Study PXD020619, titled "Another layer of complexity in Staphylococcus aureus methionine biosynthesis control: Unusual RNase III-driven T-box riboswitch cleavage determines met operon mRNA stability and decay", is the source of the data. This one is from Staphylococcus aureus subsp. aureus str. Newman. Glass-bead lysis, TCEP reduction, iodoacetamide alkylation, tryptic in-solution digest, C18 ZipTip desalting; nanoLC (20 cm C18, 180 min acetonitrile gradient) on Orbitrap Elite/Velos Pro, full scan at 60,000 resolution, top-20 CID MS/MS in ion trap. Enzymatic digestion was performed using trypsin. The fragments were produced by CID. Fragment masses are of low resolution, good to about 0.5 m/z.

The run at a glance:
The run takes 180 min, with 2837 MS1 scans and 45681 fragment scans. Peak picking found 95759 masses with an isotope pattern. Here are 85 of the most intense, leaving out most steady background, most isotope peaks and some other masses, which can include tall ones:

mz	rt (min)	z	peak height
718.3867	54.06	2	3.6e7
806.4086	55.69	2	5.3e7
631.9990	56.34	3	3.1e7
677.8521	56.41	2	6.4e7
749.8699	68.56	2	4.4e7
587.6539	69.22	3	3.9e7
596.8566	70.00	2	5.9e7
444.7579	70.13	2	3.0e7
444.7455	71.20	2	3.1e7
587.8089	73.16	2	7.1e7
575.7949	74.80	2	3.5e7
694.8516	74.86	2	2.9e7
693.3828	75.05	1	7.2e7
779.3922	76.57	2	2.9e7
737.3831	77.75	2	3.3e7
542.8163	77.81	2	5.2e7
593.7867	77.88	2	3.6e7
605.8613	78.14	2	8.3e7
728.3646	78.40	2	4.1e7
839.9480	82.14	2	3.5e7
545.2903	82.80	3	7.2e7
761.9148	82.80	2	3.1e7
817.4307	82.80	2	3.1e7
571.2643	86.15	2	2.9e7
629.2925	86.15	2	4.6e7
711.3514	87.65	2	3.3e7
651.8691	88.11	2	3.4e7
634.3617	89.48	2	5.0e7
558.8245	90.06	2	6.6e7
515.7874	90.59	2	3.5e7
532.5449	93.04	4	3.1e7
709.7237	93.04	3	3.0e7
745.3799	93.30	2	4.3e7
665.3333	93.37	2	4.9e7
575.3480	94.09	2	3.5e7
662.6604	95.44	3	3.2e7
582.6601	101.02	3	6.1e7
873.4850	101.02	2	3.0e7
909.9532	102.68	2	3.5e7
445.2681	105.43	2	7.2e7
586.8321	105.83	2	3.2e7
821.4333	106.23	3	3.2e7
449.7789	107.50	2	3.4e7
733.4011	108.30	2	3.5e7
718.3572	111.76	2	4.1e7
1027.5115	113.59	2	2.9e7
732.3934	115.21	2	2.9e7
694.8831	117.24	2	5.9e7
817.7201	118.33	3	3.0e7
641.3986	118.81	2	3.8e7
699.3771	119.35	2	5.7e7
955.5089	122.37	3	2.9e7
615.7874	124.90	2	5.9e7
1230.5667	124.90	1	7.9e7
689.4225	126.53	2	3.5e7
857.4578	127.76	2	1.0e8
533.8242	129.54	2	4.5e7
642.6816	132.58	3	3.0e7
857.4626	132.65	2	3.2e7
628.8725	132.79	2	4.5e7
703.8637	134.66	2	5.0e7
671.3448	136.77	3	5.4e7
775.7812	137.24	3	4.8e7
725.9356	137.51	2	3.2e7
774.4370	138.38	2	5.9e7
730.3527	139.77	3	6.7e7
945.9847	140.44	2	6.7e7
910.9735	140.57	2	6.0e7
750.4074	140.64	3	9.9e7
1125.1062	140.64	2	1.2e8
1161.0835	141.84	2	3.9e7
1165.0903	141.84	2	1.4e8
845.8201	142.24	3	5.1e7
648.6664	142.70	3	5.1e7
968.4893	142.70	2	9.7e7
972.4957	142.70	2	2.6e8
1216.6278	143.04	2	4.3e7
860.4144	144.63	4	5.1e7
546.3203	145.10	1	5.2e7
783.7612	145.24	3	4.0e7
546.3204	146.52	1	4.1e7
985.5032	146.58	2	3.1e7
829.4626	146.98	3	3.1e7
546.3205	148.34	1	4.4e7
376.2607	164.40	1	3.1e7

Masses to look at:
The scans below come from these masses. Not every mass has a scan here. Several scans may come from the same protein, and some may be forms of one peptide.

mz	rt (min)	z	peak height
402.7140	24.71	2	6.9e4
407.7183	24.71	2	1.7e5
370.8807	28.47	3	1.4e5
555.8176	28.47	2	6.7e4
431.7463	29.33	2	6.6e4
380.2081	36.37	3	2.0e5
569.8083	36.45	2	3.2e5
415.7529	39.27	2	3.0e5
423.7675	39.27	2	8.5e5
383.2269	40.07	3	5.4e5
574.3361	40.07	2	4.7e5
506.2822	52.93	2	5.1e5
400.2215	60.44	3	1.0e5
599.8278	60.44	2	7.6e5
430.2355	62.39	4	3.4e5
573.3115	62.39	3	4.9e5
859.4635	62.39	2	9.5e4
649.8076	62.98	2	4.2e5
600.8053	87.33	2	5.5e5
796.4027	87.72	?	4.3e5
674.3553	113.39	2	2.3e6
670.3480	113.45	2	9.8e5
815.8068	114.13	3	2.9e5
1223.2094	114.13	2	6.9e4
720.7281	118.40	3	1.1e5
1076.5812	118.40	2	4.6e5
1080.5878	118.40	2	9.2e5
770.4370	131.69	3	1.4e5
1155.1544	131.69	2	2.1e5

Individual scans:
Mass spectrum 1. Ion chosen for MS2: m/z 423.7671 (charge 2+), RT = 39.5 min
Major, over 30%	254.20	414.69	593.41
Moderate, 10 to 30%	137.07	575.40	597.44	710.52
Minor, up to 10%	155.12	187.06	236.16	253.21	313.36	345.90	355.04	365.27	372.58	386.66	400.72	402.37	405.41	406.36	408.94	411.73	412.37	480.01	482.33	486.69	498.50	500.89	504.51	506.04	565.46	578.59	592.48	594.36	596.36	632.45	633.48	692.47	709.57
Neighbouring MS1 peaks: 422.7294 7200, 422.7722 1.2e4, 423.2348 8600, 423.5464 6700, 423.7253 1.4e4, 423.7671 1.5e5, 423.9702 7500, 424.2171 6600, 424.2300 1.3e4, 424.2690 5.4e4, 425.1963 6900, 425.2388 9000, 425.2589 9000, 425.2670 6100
Possible sequences: {"K[+8.0142]IDIDVK[+8.0142]": 0.99}
Labelled peaks: 137.07 [y1-H2O], 155.12 [y1], 236.16 [y2-H2O], 254.20 [y2], 365.27 [b3], 414.69 [precursor-H2O²⁺], 482.33 [y4], 575.40 [b5-H2O], 593.41 [b5], 594.36 [b5+i], 597.44 [y5], 710.52 [y6]

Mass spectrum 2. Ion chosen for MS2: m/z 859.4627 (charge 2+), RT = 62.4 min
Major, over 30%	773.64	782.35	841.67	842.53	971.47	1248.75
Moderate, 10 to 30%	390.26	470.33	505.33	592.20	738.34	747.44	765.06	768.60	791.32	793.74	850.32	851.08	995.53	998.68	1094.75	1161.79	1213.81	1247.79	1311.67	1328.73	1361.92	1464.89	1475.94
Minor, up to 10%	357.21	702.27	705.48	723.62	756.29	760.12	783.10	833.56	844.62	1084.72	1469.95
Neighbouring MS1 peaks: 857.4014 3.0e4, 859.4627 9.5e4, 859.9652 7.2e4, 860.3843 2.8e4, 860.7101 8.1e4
Possible sequences: {"NQNISYK[+8.0142]DLEDK[+8.0142]VK[+8.0142]": 0.99}
Labelled peaks: 357.21 [b3], 390.26 [y3], 470.33 [b4], 505.33 [y4], 702.27 [b6-H2O], 747.44 [y6], 773.64 [b13-H2O²⁺], 782.35 [b13²⁺], 793.74 [y13-H2O²⁺], 844.62 [y7-H2O], 971.47 [b8], 998.68 [y8], 1084.72 [b9], 1161.79 [y9], 1213.81 [b10], 1248.75 [y10], 1311.67 [b11-NH3], 1328.73 [b11], 1361.92 [y11], 1464.89 [b12], 1475.94 [y12]

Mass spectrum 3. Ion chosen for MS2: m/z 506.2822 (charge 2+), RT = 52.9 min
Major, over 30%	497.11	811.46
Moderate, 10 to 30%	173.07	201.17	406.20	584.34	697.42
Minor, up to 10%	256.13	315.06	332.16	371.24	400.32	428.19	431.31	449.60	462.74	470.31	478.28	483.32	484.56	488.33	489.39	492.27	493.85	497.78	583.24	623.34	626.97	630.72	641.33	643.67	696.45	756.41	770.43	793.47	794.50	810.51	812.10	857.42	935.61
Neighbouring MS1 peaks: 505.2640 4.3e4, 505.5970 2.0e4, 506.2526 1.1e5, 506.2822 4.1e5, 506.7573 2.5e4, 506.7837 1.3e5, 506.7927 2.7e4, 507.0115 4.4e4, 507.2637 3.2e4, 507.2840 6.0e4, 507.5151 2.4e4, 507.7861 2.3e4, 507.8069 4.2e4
Possible sequences: {"SININVDTK[+8.0142]": 0.99}
Labelled peaks: 173.07 [a2], 201.17 [b2], 256.13 [y2], 315.06 [b3], 371.24 [y3], 400.32 [a4], 406.20 [y7²⁺], 428.19 [b4], 462.74 [y8²⁺], 470.31 [y4], 497.11 [precursor-H2O²⁺], 584.34 [y5], 623.34 [b6-H2O], 641.33 [b6], 697.42 [y6], 756.41 [b7], 793.47 [y7-H2O], 794.50 [y7-NH3], 811.46 [y7], 857.42 [b8]

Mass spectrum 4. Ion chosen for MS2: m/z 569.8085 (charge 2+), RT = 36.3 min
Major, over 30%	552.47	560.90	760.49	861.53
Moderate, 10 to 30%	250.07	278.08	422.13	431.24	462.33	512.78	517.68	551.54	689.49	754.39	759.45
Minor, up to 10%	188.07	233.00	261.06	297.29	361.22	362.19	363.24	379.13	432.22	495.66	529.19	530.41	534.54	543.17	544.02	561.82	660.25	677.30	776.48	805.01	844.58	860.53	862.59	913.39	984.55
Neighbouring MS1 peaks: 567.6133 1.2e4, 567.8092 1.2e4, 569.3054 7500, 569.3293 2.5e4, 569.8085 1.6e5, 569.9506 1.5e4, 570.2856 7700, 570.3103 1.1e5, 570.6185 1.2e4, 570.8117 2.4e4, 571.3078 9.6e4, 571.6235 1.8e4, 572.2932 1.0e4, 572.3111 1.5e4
Possible sequences: {"NYTANLVHAK[+8.0142]": 0.99}
Labelled peaks: 250.07 [a2], 261.06 [b2-NH3], 278.08 [b2], 361.22 [b3-H2O], 363.24 [y3], 379.13 [b3], 422.13 [a4], 431.24 [y8²⁺], 462.33 [y4], 512.78 [y9²⁺], 560.90 [precursor-H2O²⁺], 660.25 [b6-NH3], 677.30 [b6], 689.49 [y6], 759.45 [b7-NH3], 760.49 [y7], 776.48 [b7], 844.58 [y8-NH3], 861.53 [y8], 862.59 [y8+i], 913.39 [b8], 984.55 [b9]

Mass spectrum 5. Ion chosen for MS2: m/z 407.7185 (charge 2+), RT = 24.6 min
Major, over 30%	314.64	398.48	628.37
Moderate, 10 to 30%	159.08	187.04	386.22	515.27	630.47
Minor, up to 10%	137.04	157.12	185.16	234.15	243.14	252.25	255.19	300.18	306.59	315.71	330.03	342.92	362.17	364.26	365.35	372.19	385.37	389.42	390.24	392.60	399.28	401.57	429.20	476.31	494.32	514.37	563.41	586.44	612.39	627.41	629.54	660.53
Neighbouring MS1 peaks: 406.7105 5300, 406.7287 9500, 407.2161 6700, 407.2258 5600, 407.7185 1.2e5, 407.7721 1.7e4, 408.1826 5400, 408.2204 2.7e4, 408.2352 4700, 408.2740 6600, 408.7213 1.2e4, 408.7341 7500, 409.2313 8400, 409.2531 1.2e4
Possible sequences: {"SVLESNR[+10.0083]": 0.99}
Labelled peaks: 159.08 [a2], 185.16 [y1], 187.04 [b2], 300.18 [b3], 314.64 [y5²⁺], 386.22 [y3], 398.48 [precursor-H2O²⁺], 429.20 [b4], 515.27 [y4], 612.39 [b6-H2O], 628.37 [y5], 629.54 [y5+i], 630.47 [b6]

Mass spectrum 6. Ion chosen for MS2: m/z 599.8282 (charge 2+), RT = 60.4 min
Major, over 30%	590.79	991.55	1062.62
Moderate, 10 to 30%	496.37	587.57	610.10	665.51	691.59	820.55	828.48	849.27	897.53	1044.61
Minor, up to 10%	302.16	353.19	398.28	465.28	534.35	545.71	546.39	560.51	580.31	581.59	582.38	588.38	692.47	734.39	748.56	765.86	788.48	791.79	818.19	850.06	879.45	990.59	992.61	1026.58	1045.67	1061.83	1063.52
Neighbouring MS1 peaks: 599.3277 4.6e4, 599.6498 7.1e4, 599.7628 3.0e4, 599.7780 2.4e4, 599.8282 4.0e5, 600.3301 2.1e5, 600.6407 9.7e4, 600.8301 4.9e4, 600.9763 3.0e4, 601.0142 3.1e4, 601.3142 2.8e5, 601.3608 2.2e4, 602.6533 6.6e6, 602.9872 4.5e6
Possible sequences: {"K[+8.0142]AYYTVYFK[+8.0142]": 0.99}
Labelled peaks: 302.16 [y2], 353.19 [b3-H2O], 465.28 [y3], 496.37 [y7²⁺], 534.35 [b4], 546.39 [y4-H2O], 590.79 [precursor-H2O²⁺], 665.51 [y5], 734.39 [b6], 828.48 [y6], 879.45 [b7-H2O], 897.53 [b7], 991.55 [y7], 992.61 [y7+i], 1026.58 [b8-H2O], 1044.61 [b8], 1045.67 [b8+i], 1062.62 [y8], 1063.52 [y8+i]

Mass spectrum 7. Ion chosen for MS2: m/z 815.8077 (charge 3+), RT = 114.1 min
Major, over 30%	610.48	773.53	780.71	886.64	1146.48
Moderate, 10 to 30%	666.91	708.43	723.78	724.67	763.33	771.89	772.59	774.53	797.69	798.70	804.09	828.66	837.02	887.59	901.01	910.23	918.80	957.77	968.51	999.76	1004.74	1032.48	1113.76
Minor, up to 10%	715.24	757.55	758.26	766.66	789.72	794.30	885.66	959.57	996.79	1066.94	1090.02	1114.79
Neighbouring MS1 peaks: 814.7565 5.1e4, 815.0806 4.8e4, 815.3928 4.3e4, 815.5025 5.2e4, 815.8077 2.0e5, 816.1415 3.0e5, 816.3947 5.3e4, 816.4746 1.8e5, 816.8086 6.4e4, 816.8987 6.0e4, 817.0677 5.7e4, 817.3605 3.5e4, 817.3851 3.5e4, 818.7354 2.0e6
Possible sequences: {"K[+8.0142]VININSNISQLNLLYVQDIK[+8.0142]": 0.99}
Labelled peaks: 610.48 [y5], 666.91 [b12²⁺], 773.53 [y6], 774.53 [y6+i], 780.71 [b14²⁺], 837.02 [b15²⁺], 886.64 [y7], 887.59 [y7+i], 918.80 [b16²⁺], 999.76 [y8], 1004.74 [b9], 1032.48 [b18²⁺], 1113.76 [y9], 1114.79 [y9+i], 1146.48 [b20²⁺]

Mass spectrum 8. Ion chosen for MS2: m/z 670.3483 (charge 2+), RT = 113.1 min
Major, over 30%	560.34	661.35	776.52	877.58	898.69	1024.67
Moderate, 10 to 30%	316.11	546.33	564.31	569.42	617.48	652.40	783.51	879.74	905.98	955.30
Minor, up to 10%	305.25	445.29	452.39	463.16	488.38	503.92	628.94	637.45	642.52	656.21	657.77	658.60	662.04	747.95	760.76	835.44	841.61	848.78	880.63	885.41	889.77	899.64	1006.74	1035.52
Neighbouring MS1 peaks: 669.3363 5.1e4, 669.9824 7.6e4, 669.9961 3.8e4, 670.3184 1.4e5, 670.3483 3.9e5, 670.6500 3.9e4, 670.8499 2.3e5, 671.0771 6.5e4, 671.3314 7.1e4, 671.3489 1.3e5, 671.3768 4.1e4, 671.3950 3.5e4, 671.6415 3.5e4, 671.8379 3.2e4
Possible sequences: {"SDIFTPNLFSAK": 0.99}
Labelled peaks: 305.25 [y3], 316.11 [b3], 445.29 [b4-H2O], 452.39 [y4], 463.16 [b4], 546.33 [b5-H2O], 560.34 [y10-H2O²⁺], 564.31 [b5], 569.42 [y10²⁺], 776.52 [y7], 877.58 [y8], 1024.67 [y9], 1035.52 [b9]

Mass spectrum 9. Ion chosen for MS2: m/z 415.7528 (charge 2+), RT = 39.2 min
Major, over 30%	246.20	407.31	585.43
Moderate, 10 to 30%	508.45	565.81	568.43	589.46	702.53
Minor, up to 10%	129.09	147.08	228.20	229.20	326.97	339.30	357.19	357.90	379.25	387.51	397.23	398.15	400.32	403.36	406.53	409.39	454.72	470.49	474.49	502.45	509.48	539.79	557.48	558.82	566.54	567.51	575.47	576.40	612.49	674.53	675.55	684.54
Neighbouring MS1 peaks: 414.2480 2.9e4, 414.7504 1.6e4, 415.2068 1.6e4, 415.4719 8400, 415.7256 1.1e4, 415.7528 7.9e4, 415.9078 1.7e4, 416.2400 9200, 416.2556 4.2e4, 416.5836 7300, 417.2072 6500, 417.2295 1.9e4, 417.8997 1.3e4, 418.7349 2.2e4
Possible sequences: {"KIDIDVK": 0.99}
Labelled peaks: 147.08 [y1], 228.20 [y2-H2O], 246.20 [y2], 339.30 [b3-H2O], 357.19 [b3], 406.53 [precursor-H2O²⁺], 470.49 [b4], 474.49 [y4], 557.48 [a5], 568.43 [b5-NH3], 585.43 [b5], 589.46 [y5], 702.53 [y6]

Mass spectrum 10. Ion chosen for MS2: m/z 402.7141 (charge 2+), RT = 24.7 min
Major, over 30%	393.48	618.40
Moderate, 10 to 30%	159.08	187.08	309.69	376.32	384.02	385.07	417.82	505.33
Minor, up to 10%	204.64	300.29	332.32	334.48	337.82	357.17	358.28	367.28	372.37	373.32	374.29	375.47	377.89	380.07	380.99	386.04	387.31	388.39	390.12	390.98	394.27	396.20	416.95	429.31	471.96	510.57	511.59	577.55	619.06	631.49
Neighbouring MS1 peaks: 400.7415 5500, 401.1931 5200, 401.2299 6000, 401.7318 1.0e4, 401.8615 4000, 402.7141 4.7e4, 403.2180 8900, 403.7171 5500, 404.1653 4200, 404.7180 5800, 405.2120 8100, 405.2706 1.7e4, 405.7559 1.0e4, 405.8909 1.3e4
Compared with scan 5, the neutral mass is about 10.01 Da lighter. Recurring here: that scan's b2, b3 and b4. Moved by the same mass, divided by the ion's charge: scan 5's y3 to 376.32, y4 to 505.33, y5 to 618.40, y5²⁺ to 309.69.
Possible sequences: {"SVLESNR": 0.85}
Labelled peaks: 159.08 [a2], 187.08 [b2], 300.29 [b3], 309.69 [y5²⁺], 376.32 [y3], 393.48 [precursor-H2O²⁺], 429.31 [b4], 505.33 [y4], 618.40 [y5]

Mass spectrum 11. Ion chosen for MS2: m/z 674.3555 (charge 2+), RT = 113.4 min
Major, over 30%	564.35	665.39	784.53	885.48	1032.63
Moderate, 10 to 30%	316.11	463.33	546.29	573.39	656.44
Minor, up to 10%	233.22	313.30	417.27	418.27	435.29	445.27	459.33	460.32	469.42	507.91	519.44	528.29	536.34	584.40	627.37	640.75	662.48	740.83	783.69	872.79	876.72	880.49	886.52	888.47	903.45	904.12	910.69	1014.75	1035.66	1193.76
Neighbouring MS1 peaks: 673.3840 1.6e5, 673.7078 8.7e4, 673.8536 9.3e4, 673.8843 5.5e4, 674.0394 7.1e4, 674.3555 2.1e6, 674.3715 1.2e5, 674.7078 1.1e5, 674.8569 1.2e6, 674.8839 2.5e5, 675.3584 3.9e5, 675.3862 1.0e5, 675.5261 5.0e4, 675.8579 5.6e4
Against scan 8, the neutral mass is about 8.01 Da heavier. The peaks in common include that scan's b3, b4, b5 and b9. Moved by the same mass: scan 8's y3 to 313.30, y4 to 460.32, y7 to 784.53, y8 to 885.48, y9 to 1032.63.
Possible sequences: {"SDIFTPNLFSAK[+8.0142]": 0.99}
Labelled peaks: 313.30 [y3], 316.11 [b3], 435.29 [a4], 445.27 [b4-H2O], 460.32 [y4], 463.33 [b4], 507.91 [y9-H2O²⁺], 536.34 [a5], 546.29 [b5-H2O], 564.35 [b5], 573.39 [y5], 665.39 [precursor-H2O²⁺], 784.53 [y7], 885.48 [y8], 886.52 [y8+i], 888.47 [b8], 1014.75 [y9-H2O], 1032.63 [y9], 1035.66 [b9], 1193.76 [b11]

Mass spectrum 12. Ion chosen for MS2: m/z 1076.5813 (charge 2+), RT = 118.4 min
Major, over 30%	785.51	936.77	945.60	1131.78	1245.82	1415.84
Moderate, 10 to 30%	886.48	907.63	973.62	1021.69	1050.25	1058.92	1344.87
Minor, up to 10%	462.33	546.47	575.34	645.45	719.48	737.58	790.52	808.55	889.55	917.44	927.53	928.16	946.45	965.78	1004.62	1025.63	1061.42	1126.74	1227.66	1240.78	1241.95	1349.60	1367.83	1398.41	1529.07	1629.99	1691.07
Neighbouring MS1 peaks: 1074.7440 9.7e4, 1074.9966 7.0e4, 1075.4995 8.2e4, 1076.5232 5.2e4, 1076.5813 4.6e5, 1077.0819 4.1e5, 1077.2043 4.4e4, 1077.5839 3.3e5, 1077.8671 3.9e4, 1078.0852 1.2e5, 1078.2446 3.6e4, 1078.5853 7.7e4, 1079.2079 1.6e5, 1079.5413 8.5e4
Possible sequences: {"YVPYTIAVNGTSTPILSDLK": 0.99}
Labelled peaks: 462.33 [y4], 575.34 [y5], 719.48 [b6-H2O], 737.58 [b6], 785.51 [y7], 790.52 [b7-H2O], 808.55 [b7], 886.48 [y8], 889.55 [b8-H2O], 907.63 [b8], 936.77 [y18-H2O²⁺], 945.60 [y18²⁺], 973.62 [y9], 1004.62 [b9-NH3], 1021.69 [b9], 1131.78 [y11], 1227.66 [y12-H2O], 1245.82 [y12], 1344.87 [y13], 1367.83 [b13], 1415.84 [y14], 1529.07 [y15], 1629.99 [y16], 1691.07 [b16]

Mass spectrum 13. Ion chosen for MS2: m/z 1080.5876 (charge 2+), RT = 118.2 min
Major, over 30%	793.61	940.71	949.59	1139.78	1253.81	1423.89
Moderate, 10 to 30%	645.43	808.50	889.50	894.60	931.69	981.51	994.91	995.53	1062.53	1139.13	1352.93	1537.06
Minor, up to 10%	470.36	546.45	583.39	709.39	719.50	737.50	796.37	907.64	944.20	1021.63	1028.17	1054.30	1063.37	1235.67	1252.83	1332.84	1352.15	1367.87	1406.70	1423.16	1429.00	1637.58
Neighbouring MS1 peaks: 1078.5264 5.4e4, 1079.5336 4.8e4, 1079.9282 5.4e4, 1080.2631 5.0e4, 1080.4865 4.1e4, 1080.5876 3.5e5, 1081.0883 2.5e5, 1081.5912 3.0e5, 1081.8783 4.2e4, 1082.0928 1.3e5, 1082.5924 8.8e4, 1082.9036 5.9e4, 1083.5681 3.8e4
Against scan 12, the neutral mass is about 8.01 Da heavier. The peaks in common include that scan's b6, b7, b8, b9 and b13. Moved by the same mass: that scan's y4 to 470.36, y5 to 583.39, y7 to 793.61, y8 to 894.60, y9 to 981.51.
Possible sequences: {"YVPYTIAVNGTSTPILSDLK[+8.0142]": 0.99}
Labelled peaks: 470.36 [y4], 583.39 [y5], 709.39 [a6], 719.50 [b6-H2O], 737.50 [b6], 793.61 [y7], 808.50 [b7], 889.50 [b8-H2O], 894.60 [y8], 907.64 [b8], 940.71 [y18-H2O²⁺], 949.59 [y18²⁺], 981.51 [y9], 1021.63 [b9], 1139.78 [y11], 1235.67 [y12-H2O], 1253.81 [y12], 1352.93 [y13], 1367.87 [b13], 1423.89 [y14], 1537.06 [y15]

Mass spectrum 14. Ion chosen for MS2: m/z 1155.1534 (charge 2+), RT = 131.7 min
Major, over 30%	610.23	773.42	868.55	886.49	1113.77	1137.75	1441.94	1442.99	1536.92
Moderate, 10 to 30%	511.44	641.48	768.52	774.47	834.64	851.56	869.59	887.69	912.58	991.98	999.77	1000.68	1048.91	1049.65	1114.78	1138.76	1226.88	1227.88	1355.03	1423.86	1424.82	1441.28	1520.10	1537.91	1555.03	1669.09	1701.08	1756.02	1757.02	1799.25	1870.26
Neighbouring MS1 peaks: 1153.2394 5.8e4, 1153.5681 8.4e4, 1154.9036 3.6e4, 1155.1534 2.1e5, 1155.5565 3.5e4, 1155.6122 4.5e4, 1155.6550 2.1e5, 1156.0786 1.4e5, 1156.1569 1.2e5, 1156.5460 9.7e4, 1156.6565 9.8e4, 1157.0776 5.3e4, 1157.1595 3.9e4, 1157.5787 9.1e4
Relative to scan 7, the neutral mass is about 136.11 Da lighter. Shared peaks include that scan's y5, y6, y7, y8 and y9. Shifted by that mass: scan 7's b9 to 868.55 (b8 here).
Possible sequences: {"VININSNISQLNLLYVQDIK[+8.0142]": 0.99}
Labelled peaks: 511.44 [y4], 610.23 [y5], 641.48 [b6], 773.42 [y6], 774.47 [y6+i], 851.56 [b8-NH3], 868.55 [b8], 869.59 [b8+i], 886.49 [y7], 887.69 [y7+i], 999.77 [y8], 1000.68 [y8+i], 1113.77 [y9], 1114.78 [y9+i], 1226.88 [y10], 1227.88 [y10+i], 1355.03 [y11], 1423.86 [b13], 1424.82 [b13+i], 1441.94 [y12], 1442.99 [y12+i], 1520.10 [b14-NH3], 1536.92 [b14], 1537.91 [b14+i], 1555.03 [y13], 1669.09 [y14], 1756.02 [y15], 1757.02 [y15+i], 1799.25 [b16], 1870.26 [y16]

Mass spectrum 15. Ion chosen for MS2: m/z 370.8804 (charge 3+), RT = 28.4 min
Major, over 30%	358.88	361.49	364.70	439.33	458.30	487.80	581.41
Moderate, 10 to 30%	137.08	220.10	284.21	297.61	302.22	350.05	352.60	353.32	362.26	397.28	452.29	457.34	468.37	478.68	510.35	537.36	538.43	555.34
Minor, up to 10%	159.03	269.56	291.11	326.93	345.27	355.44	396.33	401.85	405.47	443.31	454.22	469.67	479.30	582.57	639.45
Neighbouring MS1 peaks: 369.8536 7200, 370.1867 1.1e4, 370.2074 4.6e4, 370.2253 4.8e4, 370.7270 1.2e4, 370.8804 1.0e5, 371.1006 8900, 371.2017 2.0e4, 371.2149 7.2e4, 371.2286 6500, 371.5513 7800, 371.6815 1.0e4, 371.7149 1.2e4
Possible sequences: {"K[+8.0142]ATYTVHFK[+8.0142]": 0.99}
Labelled peaks: 137.08 [y1-H2O], 284.21 [y2-H2O], 291.11 [b3-H2O], 302.22 [y2], 396.33 [b7-H2O²⁺], 401.85 [y6²⁺], 405.47 [b7²⁺], 439.33 [y3], 443.31 [y7-H2O²⁺], 452.29 [y7²⁺], 454.22 [b4-H2O], 478.68 [b8²⁺ or y8-H2O²⁺], 487.80 [y8²⁺], 538.43 [y4], 555.34 [b5-H2O], 639.45 [y5]

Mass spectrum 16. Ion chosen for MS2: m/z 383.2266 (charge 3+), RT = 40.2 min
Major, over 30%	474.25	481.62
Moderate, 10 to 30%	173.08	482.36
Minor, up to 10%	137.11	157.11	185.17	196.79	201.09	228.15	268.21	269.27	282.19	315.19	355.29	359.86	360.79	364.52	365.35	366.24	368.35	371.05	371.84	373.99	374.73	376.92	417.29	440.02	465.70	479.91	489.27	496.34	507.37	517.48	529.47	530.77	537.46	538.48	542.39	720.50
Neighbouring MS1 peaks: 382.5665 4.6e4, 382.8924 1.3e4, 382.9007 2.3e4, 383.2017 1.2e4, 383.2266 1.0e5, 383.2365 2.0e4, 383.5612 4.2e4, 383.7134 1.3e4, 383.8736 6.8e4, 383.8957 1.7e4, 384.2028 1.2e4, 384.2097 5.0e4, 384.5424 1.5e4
Compared with scan 3, the neutral mass is about 136.11 Da heavier. Recurring here: scan 3's b2. Shifted by that mass, divided by the ion's charge: that scan's y5 to 720.50 (y6 here), y7²⁺ to 474.25 (y8²⁺ here), y8²⁺ to 530.77 (y9²⁺ here).
Possible sequences: {"SININVDTK[+8.0142]K[+8.0142]": 0.99}
Labelled peaks: 173.08 [a2], 201.09 [b2], 360.79 [y6²⁺], 417.29 [y7²⁺], 474.25 [y8²⁺], 489.27 [y4-H2O], 530.77 [y9²⁺], 720.50 [y6]

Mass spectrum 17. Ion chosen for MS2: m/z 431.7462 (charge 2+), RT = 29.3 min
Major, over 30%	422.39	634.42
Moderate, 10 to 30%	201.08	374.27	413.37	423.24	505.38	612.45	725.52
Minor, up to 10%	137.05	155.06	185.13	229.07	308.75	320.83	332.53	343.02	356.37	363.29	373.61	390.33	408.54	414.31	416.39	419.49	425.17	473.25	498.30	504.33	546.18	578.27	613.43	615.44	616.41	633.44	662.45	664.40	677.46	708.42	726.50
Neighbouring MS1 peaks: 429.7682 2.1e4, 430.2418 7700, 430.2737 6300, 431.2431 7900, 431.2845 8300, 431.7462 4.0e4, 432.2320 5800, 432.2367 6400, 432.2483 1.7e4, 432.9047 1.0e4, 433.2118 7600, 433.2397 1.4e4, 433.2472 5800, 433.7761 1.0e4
Compared with scan 2, this peptide measures about 855.43 Da lighter. The peaks in common include that scan's y3 and y4. Shifted by that mass: scan 2's b9 to 229.07 (b2 here), b11 to 473.25 (b4 here).
Possible sequences: {"DLEDK[+8.0142]VK[+8.0142]": 0.99}
Labelled peaks: 155.06 [y1], 201.08 [a2], 229.07 [b2], 374.27 [y6²⁺], 390.33 [y3], 422.39 [precursor-H2O²⁺], 473.25 [b4], 505.38 [y4], 616.41 [y5-H2O], 634.42 [y5], 708.42 [b6]

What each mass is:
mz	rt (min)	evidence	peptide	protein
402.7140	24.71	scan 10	SVLESNR	NWMN_1872 (or a close relative)
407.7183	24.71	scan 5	SVLESNR[+10.0083]	NWMN_1872 (or a close relative)
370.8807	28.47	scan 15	K[+8.0142]ATYTVHFK[+8.0142]	NWMN_1872 (or a close relative)
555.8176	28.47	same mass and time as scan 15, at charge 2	K[+8.0142]ATYTVHFK[+8.0142]	NWMN_1872 (or a close relative)
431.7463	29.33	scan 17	DLEDK[+8.0142]VK[+8.0142]	NWMN_1872
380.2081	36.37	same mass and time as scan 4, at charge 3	NYTANLVHAK[+8.0142]	NWMN_1872 (or a close relative)
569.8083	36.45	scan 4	NYTANLVHAK[+8.0142]	NWMN_1872 (or a close relative)
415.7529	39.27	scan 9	KIDIDVK	NWMN_1872 (or a close relative)
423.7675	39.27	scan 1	K[+8.0142]IDIDVK[+8.0142]	NWMN_1872 (or a close relative)
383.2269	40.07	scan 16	SININVDTK[+8.0142]K[+8.0142]	NWMN_1872 (or a close relative)
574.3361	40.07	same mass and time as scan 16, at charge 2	SININVDTK[+8.0142]K[+8.0142]	NWMN_1872 (or a close relative)
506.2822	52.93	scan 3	SININVDTK[+8.0142]	NWMN_1872 (or a close relative)
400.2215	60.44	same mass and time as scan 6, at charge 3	K[+8.0142]AYYTVYFK[+8.0142]	NWMN_1872 (or a close relative)
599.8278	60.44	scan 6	K[+8.0142]AYYTVYFK[+8.0142]	NWMN_1872 (or a close relative)
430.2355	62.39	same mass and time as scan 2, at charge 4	NQNISYK[+8.0142]DLEDK[+8.0142]VK[+8.0142]	NWMN_1872
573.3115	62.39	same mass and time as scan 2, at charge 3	NQNISYK[+8.0142]DLEDK[+8.0142]VK[+8.0142]	NWMN_1872
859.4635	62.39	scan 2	NQNISYK[+8.0142]DLEDK[+8.0142]VK[+8.0142]	NWMN_1872
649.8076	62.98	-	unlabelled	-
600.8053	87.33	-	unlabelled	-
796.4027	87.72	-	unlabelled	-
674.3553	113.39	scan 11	SDIFTPNLFSAK[+8.0142]	NWMN_1872 (or a close relative)
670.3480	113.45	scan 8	SDIFTPNLFSAK	NWMN_1872 (or a close relative)
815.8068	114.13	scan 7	K[+8.0142]VININSNISQLNLLYVQDIK[+8.0142]	NWMN_1872
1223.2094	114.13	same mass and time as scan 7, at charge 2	K[+8.0142]VININSNISQLNLLYVQDIK[+8.0142]	NWMN_1872
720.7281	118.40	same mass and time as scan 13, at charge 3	YVPYTIAVNGTSTPILSDLK[+8.0142]	NWMN_1872
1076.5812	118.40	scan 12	YVPYTIAVNGTSTPILSDLK	NWMN_1872
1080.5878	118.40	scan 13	YVPYTIAVNGTSTPILSDLK[+8.0142]	NWMN_1872
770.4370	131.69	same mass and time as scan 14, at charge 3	VININSNISQLNLLYVQDIK[+8.0142]	NWMN_1872
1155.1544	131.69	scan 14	VININSNISQLNLLYVQDIK[+8.0142]	NWMN_1872

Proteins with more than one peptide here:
- Scans 1, 2, 3, 4, 5, 6, 7, 8, 9, 10, 11, 12, 13, 14, 15, 16 and 17: 13 peptides of 65 kDa membrane protein (NWMN_1872, A6QIG2). These scans cover residues 184-204, 250-259, 325-333, 346-355, 375-394, 430-438, 443-470 and 554-565 of its 584 residues. 8 of the peptides could also come from a close relative.